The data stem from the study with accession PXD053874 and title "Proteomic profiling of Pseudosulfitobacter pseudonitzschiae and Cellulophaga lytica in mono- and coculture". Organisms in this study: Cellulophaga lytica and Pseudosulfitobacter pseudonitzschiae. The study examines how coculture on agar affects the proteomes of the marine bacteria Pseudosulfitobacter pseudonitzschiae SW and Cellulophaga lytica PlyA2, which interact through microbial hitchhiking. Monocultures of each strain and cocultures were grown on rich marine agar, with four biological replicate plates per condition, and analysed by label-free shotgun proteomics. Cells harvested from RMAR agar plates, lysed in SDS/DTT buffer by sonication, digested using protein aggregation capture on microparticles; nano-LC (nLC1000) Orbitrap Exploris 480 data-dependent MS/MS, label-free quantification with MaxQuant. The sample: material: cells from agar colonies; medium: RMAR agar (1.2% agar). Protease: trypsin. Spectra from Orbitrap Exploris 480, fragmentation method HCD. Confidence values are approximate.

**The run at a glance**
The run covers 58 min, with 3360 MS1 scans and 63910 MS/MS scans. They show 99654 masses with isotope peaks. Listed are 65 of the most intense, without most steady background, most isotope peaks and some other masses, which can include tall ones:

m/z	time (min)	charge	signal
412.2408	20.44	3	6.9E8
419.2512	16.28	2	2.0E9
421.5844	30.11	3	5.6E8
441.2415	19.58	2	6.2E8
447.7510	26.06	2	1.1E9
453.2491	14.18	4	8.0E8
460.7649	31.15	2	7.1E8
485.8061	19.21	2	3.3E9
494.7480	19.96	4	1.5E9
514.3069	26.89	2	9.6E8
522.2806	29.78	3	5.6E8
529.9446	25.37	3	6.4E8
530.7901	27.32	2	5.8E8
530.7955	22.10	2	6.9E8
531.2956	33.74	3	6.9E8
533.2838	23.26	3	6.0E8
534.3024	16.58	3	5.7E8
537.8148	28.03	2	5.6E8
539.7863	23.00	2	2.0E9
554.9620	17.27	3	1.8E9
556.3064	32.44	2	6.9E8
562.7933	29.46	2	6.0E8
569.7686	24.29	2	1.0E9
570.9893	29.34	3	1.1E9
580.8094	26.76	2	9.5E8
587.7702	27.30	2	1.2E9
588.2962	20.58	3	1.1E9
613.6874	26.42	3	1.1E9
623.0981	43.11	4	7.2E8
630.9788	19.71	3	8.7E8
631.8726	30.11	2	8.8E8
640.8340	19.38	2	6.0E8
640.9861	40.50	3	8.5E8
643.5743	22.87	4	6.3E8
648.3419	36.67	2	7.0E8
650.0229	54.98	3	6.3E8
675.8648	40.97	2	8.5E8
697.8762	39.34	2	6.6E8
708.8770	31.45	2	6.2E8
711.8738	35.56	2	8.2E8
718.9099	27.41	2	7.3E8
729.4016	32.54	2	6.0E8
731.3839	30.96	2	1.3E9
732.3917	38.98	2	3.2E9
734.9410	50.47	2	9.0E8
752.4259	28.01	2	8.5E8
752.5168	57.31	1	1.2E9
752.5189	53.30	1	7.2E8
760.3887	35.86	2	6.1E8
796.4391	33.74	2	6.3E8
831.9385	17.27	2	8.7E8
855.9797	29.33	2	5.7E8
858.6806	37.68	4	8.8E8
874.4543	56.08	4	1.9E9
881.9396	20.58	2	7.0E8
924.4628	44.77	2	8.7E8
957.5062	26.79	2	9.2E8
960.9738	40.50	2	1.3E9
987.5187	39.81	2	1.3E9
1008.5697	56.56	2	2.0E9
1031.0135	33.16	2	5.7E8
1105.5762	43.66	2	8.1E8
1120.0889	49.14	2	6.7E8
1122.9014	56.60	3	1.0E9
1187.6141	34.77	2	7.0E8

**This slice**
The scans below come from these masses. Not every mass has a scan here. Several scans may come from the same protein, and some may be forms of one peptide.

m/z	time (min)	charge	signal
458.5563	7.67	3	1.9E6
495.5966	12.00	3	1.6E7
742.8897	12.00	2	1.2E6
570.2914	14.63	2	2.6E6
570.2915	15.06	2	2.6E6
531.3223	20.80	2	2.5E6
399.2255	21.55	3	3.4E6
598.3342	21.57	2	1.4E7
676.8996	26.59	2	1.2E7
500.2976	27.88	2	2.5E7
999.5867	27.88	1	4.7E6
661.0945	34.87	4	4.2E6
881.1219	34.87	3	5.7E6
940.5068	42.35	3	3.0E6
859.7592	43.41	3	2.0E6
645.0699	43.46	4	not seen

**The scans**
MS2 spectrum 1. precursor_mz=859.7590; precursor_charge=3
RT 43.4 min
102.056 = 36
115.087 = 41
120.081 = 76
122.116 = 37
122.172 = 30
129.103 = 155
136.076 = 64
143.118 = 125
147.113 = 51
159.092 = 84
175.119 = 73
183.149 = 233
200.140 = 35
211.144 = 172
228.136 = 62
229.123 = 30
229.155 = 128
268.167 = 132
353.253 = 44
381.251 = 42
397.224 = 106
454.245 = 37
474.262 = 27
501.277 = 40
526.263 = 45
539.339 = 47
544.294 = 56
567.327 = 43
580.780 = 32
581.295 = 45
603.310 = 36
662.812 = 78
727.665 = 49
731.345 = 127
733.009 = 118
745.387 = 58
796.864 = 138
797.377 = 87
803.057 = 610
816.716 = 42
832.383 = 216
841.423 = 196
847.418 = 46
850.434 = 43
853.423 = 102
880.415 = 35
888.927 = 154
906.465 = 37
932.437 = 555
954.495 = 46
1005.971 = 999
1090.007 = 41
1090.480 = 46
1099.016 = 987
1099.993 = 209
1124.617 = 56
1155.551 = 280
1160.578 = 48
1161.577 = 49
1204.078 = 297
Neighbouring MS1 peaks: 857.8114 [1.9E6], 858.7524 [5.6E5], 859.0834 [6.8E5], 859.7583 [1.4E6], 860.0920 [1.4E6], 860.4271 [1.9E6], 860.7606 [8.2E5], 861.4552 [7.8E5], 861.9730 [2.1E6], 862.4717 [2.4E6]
Assignments: y(1) 175.119; y(4) 474.262; y(5) 603.310; y(8)++ 526.263; y(11)++ 662.812; y(12)++ 731.345; y(13)++ 796.864; y(14)++ 832.383; y(15)++ 888.927; y(16)++ 932.437; y(17)++ 1005.971; y(18)++ 1099.016; y(19)++ 1155.551; y(20)++ 1204.078; y(20)+++ 803.057; b(3) 268.167; b(4) 381.251; b(5) 567.327; y(4)-NH3++ 229.123; y(15)-NH3++ 880.415; y(18)-H2O++ 1090.007; a(2) 143.118; a(4) 353.253; a(5) 539.339; LP-CO internal 183.149; LP internal 211.144; PLW internal 397.224; PLWF internal 544.294; imm(E) 102.056; imm(F) 120.081; imm(Y) 136.076; imm(W) 159.092
Possible identities:
#1 GLPLWFSLAMHGTDRYEEAVER, probability 0.99

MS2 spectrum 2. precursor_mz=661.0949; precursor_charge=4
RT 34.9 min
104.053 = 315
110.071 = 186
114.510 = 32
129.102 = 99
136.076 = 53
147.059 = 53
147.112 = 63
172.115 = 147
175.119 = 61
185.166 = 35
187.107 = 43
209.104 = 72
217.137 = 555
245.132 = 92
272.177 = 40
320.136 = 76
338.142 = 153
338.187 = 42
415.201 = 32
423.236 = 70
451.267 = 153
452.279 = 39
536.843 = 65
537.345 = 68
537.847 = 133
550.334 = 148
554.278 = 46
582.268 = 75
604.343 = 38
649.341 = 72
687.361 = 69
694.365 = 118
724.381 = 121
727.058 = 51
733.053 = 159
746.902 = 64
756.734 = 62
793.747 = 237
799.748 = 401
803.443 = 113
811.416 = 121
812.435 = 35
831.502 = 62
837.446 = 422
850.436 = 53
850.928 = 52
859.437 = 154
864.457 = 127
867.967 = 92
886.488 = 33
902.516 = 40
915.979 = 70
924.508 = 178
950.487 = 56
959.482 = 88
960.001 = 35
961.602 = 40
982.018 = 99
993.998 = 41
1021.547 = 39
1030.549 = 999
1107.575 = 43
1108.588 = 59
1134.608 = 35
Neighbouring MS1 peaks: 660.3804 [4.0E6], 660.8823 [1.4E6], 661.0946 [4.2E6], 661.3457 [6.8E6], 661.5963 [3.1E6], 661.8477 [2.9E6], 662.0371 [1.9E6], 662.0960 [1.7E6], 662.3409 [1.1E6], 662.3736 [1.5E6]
Assignments: y(1) 175.119; y(2) 338.187; y(3) 451.267; y(4) 550.334; y(5) 724.381; y(6) 811.416; y(7) 924.508; y(9) 1108.588; y(12)++ 746.902; y(13)++ 803.443; y(14)++ 867.967; y(16)++ 982.018; y(17)++ 1030.549; y(17)+++ 687.361; y(18)+++ 733.053; y(19)++ 1134.608; y(19)+++ 756.734; y(20)+++ 799.748; y(21)+++ 837.446; b(2) 245.132; b(5) 582.268; b(15)++ 859.437; b(16)++ 915.979; b(17)++ 959.482; y(17)-H2O++ 1021.547; b(12)-NH3++ 694.365; b(15)-H2O++ 850.436; b(15)-NH3++ 850.928; b(17)-H2O++ 950.487; a(2) 217.137; a(5) 554.278; AH internal 209.104; imm(M) 104.053; imm(H) 110.071; imm(Y) 136.076
Possible identities:
#1 MIEAHPDLELVREPSLSC[+71.0371]VLYR, probability 0.90

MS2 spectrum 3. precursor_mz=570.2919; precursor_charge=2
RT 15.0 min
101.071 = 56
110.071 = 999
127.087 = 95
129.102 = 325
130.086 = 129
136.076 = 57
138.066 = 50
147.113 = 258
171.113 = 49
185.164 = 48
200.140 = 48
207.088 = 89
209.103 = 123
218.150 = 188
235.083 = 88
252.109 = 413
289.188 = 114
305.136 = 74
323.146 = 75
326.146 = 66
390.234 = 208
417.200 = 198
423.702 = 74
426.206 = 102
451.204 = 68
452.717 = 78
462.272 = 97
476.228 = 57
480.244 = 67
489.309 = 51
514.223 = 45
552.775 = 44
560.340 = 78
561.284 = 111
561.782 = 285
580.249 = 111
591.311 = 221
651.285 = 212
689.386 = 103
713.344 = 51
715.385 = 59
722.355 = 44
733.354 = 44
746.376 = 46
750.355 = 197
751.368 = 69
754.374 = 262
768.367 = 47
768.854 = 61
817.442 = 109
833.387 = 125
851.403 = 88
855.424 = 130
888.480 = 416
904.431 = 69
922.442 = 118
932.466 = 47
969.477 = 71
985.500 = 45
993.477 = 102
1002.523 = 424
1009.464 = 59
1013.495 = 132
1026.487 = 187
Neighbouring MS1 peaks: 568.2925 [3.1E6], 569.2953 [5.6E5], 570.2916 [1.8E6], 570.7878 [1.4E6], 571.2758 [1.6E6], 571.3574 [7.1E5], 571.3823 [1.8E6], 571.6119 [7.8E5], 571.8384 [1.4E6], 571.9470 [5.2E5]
Assignments: y(4) 462.272; y(5) 591.311; y(6) 754.374; y(7) 855.424; y(8) 969.477; y(9) 1026.487; b(2) 171.113; y(8)-H2O++ 476.228; y(9)-NH3 1009.464; prec-H2O++ 561.284; prec-NH3++ 561.782; imm(Y) 136.076
Possible identities:
#1 LGNTYETVSR, probability 0.95

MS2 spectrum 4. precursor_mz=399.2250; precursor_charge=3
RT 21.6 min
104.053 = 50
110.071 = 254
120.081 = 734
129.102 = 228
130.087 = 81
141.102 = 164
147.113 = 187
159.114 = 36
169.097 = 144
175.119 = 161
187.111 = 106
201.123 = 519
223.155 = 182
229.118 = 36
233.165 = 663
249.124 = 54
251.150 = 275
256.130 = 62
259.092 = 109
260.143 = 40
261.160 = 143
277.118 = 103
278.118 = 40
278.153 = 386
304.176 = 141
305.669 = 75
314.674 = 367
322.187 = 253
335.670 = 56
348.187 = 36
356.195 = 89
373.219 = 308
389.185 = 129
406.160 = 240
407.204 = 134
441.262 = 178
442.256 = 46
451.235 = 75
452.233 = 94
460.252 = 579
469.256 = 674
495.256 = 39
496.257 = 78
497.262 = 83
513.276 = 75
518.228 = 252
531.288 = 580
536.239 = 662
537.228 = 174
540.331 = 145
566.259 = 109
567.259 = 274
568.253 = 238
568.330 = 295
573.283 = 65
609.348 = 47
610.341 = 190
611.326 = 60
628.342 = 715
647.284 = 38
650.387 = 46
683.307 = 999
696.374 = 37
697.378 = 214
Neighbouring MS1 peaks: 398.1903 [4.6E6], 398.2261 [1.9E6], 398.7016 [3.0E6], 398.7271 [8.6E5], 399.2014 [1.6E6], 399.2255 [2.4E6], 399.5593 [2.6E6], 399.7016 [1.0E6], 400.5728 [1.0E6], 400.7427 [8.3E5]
Assignments: y(1) 175.119; y(3) 373.219; y(3)++ 187.111; y(4) 460.252; y(5) 531.288; y(6) 628.342; y(6)++ 314.674; b(2) 251.150; b(3) 322.187; b(4) 469.256; b(5) 568.330; y(3)-NH3 356.195; y(5)-H2O 513.276; y(6)-H2O++ 305.669; b(3)-H2O 304.176; a(2) 223.155; a(4) 441.262; a(5) 540.331; PA-CO internal 141.102; PA internal 169.097; PAS internal 256.130; imm(H) 110.071; imm(F) 120.081
Possible identities:
#1 HLAFVPASPTR, probability 0.99

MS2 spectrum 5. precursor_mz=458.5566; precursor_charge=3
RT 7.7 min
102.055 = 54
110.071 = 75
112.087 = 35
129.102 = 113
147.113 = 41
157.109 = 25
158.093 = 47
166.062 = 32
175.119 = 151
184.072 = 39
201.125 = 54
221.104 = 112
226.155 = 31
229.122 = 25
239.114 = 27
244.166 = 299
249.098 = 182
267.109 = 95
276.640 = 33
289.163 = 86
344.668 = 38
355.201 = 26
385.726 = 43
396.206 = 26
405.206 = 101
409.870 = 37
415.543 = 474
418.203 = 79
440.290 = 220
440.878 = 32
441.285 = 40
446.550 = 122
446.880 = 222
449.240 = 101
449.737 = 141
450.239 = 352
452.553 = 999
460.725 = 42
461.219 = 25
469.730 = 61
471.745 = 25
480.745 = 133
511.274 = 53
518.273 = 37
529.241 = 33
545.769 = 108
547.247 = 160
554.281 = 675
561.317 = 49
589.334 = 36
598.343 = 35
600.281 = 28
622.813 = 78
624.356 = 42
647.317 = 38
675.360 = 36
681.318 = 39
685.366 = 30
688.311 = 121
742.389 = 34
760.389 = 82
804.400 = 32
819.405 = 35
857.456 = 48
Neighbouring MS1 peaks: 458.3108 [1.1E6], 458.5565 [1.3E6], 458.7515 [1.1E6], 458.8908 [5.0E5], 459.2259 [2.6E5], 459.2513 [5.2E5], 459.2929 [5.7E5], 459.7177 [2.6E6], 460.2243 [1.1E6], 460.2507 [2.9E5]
Assignments: y(1) 175.119; y(2) 289.163; y(3) 418.203; y(4) 547.247; y(7)++ 480.745; y(8)++ 554.281; y(9)++ 622.813; y(9)+++ 415.543; b(2) 267.109; b(9)++ 600.281; y(1)-H2O 157.109; y(1)-NH3 158.093; y(4)-H2O 529.241; y(7)-H2O++ 471.745; y(8)-NH3++ 545.769; b(2)-H2O 249.098; b(4)-H2O++ 276.640; b(5)-H2O 681.318; b(6)-H2O++ 405.206; b(7)-H2O++ 469.730; a(1) 102.055; a(2) 239.114; prec-H2O+++ 452.553; FREK internal 561.317; imm(H) 110.071; imm(R-NH3) 112.087
Possible identities:
#1 EHFREKEENR, probability 0.99

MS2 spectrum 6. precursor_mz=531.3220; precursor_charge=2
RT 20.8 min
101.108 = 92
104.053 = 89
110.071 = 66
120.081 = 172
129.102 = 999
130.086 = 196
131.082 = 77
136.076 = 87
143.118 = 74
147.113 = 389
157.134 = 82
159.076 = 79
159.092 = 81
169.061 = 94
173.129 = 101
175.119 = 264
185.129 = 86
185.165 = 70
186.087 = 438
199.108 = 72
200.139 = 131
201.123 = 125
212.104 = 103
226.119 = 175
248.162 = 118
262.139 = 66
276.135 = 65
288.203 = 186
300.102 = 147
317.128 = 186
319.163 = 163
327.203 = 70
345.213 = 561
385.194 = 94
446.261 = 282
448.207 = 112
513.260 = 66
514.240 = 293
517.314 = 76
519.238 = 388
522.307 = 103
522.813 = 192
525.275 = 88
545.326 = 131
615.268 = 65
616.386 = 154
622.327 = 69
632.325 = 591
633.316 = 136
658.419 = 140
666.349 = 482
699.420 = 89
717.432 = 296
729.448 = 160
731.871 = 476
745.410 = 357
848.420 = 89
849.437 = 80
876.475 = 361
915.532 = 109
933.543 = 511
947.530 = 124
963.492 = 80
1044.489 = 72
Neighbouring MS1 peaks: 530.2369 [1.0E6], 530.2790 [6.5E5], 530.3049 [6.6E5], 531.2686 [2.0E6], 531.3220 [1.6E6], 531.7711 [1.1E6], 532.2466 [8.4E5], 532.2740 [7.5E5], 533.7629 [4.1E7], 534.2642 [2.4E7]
Assignments: y(1) 147.113; y(2) 248.162; y(3) 345.213; y(4) 446.261; y(5) 545.326; y(6) 658.419; y(7) 729.448; y(9) 933.543; b(5) 517.314; b(6) 616.386; b(7) 717.432; b(9) 915.532; y(1)-H2O 129.102; y(1)-NH3 130.086; y(3)-H2O 327.203; b(7)-H2O 699.420; a(1) 101.108; prec-NH3++ 522.813; GFA internal 276.135; imm(F) 120.081
Possible identities:
#1 KGFALVTPTK, probability 0.99

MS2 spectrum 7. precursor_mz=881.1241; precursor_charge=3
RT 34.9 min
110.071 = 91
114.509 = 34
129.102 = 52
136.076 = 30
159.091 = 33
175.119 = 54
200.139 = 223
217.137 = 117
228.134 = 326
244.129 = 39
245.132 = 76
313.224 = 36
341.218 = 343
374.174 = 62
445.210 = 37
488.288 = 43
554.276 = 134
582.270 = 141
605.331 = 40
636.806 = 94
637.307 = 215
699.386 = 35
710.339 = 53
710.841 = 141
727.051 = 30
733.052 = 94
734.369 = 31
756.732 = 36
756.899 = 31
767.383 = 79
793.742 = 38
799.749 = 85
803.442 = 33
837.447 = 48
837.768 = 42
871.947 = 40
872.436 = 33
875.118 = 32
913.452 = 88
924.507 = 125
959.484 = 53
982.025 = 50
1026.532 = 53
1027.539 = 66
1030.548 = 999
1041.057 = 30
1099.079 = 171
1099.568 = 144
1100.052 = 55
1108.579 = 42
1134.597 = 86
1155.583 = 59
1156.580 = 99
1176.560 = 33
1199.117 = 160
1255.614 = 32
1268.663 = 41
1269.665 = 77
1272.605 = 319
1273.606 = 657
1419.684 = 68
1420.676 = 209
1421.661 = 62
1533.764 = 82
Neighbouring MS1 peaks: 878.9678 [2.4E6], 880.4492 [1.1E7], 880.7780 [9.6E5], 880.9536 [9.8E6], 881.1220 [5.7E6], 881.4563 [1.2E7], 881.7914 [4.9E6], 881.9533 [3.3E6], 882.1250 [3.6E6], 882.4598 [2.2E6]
Same neutral mass as scan 2, in a different charge state and at about the same time. The peaks in common include scan 2's y(7), y(9), y(13)++, y(16)++, y(17)++, y(19)++, y(19)+++ and y(20)+++.
Assignments: y(1) 175.119; y(7) 924.507; y(9) 1108.579; y(13)++ 803.442; y(16)++ 982.025; y(17)++ 1030.548; y(18)++ 1099.079; y(19)++ 1134.597; y(19)+++ 756.732; y(20)++ 1199.117; y(20)+++ 799.749; b(2) 245.132; b(3) 374.174; b(4) 445.210; b(5) 582.270; b(13) 1533.764; b(13)++ 767.383; b(17)++ 959.484; a(2) 217.137; a(5) 554.276; prec-H2O+++ 875.118; imm(H) 110.071; imm(Y) 136.076
Possible identities:
#1 MIEAHPDLELVREPSLSC[+71.0371]VLYR, probability 0.90

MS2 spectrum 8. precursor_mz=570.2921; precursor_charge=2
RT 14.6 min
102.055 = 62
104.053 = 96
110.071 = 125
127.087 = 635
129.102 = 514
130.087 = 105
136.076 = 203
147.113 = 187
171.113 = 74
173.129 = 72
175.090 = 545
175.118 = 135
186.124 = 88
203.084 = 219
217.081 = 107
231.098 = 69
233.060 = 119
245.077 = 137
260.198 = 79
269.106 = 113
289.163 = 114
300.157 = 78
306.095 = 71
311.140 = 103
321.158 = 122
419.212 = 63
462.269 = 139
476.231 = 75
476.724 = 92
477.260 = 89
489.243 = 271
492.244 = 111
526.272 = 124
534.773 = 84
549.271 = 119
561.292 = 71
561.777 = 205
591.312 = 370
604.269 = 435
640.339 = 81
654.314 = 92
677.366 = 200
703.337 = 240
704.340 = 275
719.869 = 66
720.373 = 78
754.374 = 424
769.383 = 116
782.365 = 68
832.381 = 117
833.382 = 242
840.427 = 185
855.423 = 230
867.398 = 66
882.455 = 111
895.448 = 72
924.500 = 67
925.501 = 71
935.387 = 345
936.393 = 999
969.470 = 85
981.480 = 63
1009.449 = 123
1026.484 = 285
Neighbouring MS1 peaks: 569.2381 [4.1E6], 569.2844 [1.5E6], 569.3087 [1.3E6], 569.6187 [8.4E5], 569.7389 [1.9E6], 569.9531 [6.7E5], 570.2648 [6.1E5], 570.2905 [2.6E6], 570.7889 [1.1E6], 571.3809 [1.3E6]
The same precursor as scan 3 and at about the same time. Shared peaks include scan 3's b(2), y(4), y(5), y(6), y(7), y(8) and y(9).
Assignments: y(1) 175.118; y(4) 462.269; y(5) 591.312; y(6) 754.374; y(7) 855.423; y(8) 969.470; y(9) 1026.484; b(2) 171.113; b(5) 549.271; y(7)-H2O++ 419.212; y(8)-H2O++ 476.231; y(8)-NH3++ 476.724; y(9)-NH3 1009.449; prec-H2O++ 561.292; prec-NH3++ 561.777; imm(E) 102.055; imm(Y) 136.076
Possible identities:
#1 LGNTYETVSR, probability 0.99

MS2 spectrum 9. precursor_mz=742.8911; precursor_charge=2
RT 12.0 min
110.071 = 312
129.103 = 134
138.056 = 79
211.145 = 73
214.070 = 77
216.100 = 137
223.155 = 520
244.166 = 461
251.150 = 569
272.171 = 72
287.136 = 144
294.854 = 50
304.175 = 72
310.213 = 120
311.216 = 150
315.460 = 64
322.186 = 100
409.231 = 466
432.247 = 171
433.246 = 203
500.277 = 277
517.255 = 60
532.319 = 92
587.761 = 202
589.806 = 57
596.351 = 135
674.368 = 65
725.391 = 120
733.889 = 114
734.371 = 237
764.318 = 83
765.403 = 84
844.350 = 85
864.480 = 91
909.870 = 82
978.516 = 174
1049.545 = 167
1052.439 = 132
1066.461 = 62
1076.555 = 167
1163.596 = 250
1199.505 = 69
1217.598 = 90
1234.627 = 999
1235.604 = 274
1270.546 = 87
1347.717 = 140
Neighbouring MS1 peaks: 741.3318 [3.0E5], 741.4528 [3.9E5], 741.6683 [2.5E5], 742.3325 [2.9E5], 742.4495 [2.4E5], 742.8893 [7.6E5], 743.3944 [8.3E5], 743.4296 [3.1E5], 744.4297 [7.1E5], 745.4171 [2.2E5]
Assignments: y(2) 272.171; y(3) 409.231; y(6) 765.403; y(7) 864.480; y(8) 978.516; y(9) 1049.545; y(10) 1163.596; y(11) 1234.627; y(12) 1347.717; y(12)++ 674.368; b(2) 251.150; b(3) 322.186; b(10) 1076.555; y(11)-NH3 1217.598; b(3)-H2O 304.175; a(2) 223.155; prec-H2O++ 733.889; prec-NH3++ 734.371; imm(H) 110.071
Possible identities:
#1 HLANANVQIDHPR, probability 0.99

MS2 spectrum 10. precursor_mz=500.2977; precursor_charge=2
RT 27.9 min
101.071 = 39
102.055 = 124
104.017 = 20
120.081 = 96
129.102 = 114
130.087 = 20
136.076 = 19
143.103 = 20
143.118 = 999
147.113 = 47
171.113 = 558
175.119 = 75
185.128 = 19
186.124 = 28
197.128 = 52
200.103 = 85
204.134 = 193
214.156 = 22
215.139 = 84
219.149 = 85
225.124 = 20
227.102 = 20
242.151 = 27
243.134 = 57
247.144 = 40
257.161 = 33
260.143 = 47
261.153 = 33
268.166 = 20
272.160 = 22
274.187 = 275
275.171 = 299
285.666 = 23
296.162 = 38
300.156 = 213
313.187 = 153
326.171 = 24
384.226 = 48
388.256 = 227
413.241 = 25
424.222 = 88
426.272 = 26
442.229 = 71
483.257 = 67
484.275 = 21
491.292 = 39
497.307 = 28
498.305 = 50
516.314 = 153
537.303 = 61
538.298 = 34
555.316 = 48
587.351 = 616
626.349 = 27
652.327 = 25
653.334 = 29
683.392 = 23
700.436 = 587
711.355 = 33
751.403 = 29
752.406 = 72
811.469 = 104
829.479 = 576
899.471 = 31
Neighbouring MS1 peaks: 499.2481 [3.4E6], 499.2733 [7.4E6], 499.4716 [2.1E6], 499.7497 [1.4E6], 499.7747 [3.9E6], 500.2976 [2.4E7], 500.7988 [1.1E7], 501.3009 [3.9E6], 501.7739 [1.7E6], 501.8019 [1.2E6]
Assignments: y(1) 147.113; y(2) 204.134; y(3) 275.171; y(4) 388.256; y(5) 516.314; y(6) 587.351; y(7) 700.436; y(8) 829.479; b(2) 171.113; b(3) 300.156; b(4) 413.241; b(5) 484.275; y(1)-H2O 129.102; y(1)-NH3 130.087; y(2)-H2O 186.124; y(3)-H2O 257.161; y(6)-NH3++ 285.666; y(8)-H2O 811.469; a(2) 143.118; a(3) 272.160; prec-H2O++ 491.292; LA internal 185.128; AQ internal 200.103; QI-CO internal 214.156; LE-CO internal 215.139; LE-H2O internal 225.124; QI internal 242.151; LE internal 243.134; LAQ internal 313.187; AQIA internal 384.226; LAQI internal 426.272; ELAQ internal 442.229; imm(Q) 101.071; imm(E) 102.055
Possible identities:
#1 GLELAQIAGK, probability 0.99

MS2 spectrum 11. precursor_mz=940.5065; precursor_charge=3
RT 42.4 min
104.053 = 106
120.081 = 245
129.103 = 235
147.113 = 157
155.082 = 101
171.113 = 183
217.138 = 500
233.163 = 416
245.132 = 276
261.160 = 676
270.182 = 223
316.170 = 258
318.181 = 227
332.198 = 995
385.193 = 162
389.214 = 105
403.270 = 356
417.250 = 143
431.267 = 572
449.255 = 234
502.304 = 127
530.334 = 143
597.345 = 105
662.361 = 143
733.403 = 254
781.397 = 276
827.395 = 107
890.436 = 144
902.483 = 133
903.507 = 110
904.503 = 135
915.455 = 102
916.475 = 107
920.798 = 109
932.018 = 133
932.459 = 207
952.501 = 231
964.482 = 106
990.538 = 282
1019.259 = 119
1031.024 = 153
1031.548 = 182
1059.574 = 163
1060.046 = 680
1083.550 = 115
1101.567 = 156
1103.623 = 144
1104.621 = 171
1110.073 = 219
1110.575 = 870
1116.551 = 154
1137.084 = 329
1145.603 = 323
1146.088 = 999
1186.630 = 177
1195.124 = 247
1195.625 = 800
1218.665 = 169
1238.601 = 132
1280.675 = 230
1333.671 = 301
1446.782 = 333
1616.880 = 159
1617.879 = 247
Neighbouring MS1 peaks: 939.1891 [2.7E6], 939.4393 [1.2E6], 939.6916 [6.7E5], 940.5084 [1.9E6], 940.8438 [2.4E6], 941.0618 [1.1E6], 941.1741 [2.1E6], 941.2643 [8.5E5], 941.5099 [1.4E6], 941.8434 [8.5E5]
Assignments: y(1) 147.113; y(3) 449.255; y(5) 662.361; y(6) 733.403; y(8) 903.507; y(9) 990.538; y(10) 1103.623; y(11) 1218.665; y(12) 1333.671; y(13) 1446.782; y(15) 1616.880; y(20)++ 1031.024; y(22)++ 1110.073; y(23)++ 1145.603; y(24)++ 1195.124; b(2) 261.160; b(3) 332.198; b(4) 431.267; b(5) 530.334; y(1)-H2O 129.103; y(22)-NH3++ 1101.567; y(23)-NH3++ 1137.084; a(2) 233.163; a(4) 403.270; AV internal 171.113; AVV internal 270.182; FAV internal 318.181; FAVV internal 417.250; imm(F) 120.081; y(10) iso1 1104.621; y(15) iso1 1617.879
Possible identities:
#1 LFAVVATGGTTNAGIIDDLSGIANVC[+71.0371]KK, probability 0.90

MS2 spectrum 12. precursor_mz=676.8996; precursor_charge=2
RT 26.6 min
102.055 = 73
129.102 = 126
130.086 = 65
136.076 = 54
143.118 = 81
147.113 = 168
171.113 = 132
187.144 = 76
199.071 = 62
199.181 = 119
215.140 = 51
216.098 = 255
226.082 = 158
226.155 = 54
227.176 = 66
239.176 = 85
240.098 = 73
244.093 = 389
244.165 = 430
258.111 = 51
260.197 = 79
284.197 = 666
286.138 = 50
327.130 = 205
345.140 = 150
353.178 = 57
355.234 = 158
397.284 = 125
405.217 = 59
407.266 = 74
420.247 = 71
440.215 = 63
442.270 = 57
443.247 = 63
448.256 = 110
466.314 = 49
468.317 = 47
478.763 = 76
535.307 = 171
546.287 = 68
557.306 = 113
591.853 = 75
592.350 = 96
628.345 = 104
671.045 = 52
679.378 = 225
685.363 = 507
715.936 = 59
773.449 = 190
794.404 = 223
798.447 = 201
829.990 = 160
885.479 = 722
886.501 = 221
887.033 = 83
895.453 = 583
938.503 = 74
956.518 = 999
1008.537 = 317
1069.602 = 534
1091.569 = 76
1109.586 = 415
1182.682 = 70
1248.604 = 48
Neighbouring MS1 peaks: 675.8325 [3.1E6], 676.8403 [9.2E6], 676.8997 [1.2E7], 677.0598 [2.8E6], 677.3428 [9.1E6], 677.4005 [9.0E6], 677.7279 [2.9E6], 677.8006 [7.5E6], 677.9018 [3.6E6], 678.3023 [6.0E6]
Assignments: y(1) 147.113; y(4) 420.247; y(5) 557.306; y(6) 628.345; y(7) 685.363; y(8) 798.447; y(9) 885.479; y(9)++ 443.247; y(10) 956.518; y(10)++ 478.763; y(11) 1069.602; y(11)++ 535.307; y(12) 1182.682; y(12)++ 591.853; b(2) 171.113; b(3) 284.197; b(4) 397.284; b(5) 468.317; y(1)-H2O 129.102; y(1)-NH3 130.086; y(10)-H2O 938.503; a(2) 143.118; LI-CO internal 199.181; LI internal 227.176
Possible identities:
#1 GLIIASIGAHSSVK, probability 0.99
Probable second peptide in the scan: NETLTDSGQFLK/2 at m/z 676.84, with b(2) 244.093; y(2) 260.197; b(3) 345.140; y(3) 407.266; y(5) 592.350; y(6) 679.378; y(7) 794.404; y(8) 895.453; y(9) 1008.537; y(10) 1109.586

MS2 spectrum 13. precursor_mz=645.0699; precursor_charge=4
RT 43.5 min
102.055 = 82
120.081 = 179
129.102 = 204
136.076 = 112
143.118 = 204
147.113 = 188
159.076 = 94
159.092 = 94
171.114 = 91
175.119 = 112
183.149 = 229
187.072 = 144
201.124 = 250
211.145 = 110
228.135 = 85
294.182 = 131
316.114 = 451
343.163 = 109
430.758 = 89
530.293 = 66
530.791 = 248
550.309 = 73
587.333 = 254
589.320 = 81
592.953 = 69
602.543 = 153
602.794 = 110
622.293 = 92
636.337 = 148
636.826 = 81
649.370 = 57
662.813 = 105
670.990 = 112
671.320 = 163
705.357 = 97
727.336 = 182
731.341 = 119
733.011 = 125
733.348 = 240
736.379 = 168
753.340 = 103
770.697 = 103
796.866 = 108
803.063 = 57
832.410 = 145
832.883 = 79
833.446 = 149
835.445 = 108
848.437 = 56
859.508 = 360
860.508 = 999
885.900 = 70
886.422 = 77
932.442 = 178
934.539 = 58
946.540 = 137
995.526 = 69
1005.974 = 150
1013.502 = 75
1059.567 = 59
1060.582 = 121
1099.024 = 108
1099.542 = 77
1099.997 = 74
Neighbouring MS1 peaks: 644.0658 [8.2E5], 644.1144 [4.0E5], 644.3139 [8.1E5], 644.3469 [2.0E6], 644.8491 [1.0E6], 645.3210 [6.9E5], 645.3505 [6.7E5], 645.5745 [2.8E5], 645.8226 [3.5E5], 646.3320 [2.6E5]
Same neutral mass as scan 1, at another charge and at about the same time. Recurring here: scan 1's y(1), y(11)++, y(12)++, y(13)++, y(16)++, y(17)++, y(18)++ and y(20)+++.
Assignments: y(1) 175.119; y(11)++ 662.813; y(12)++ 731.341; y(13)++ 796.866; y(15)+++ 592.953; y(16)++ 932.442; y(17)++ 1005.974; y(17)+++ 670.990; y(18)++ 1099.024; y(18)+++ 733.011; y(19)+++ 770.697; y(20)+++ 803.063; y(20)++++ 602.543; b(2) 171.114; a(2) 143.118; imm(E) 102.055; imm(F) 120.081; imm(Y) 136.076; imm(W) 159.092; y(20)++++ iso1 602.794; y(17)+++ iso1 671.320; y(18)+++ iso1 733.348
Possible identities:
#1 GLPLWFSLAMHGTDRYEEAVER, probability 0.90

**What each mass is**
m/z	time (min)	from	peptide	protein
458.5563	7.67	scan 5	EHFREKEENR	Diaminobutyrate decarboxylase (F0RH23)
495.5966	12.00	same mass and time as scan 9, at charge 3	HLANANVQIDHPR	Diaminobutyrate decarboxylase (F0RH23)
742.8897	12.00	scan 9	HLANANVQIDHPR	Diaminobutyrate decarboxylase (F0RH23)
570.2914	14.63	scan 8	LGNTYETVSR	Diaminobutyrate decarboxylase (F0RH23)
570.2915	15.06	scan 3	LGNTYETVSR	Diaminobutyrate decarboxylase (F0RH23)
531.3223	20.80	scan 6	KGFALVTPTK	Diaminobutyrate decarboxylase (F0RH23)
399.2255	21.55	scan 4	HLAFVPASPTR	Diaminobutyrate decarboxylase (F0RH23)
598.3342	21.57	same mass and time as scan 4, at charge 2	HLAFVPASPTR	Diaminobutyrate decarboxylase (F0RH23)
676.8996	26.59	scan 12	GLIIASIGAHSSVK	Diaminobutyrate decarboxylase (F0RH23)
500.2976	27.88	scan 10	GLELAQIAGK	Diaminobutyrate decarboxylase (F0RH23)
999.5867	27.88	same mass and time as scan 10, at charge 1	GLELAQIAGK	Diaminobutyrate decarboxylase (F0RH23)
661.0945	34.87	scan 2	MIEAHPDLELVREPSLSC[+71.0371]VLYR	Diaminobutyrate decarboxylase (F0RH23)
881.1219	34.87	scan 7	MIEAHPDLELVREPSLSC[+71.0371]VLYR	Diaminobutyrate decarboxylase (F0RH23)
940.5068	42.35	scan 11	LFAVVATGGTTNAGIIDDLSGIANVC[+71.0371]KK	Diaminobutyrate decarboxylase (F0RH23)
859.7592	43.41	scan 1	GLPLWFSLAMHGTDRYEEAVER	Diaminobutyrate decarboxylase (F0RH23)
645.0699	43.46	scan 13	GLPLWFSLAMHGTDRYEEAVER	Diaminobutyrate decarboxylase (F0RH23)

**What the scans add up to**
- Scans 1, 2, 3, 4, 5, 6, 7, 8, 9, 10, 11, 12 and 13: 10 peptides of Diaminobutyrate decarboxylase (Celly_0226, F0RH23). These scans cover residues 64-87, 154-163, 167-180, 219-246, 342-395, 414-423 and 426-435 of its 456 residues.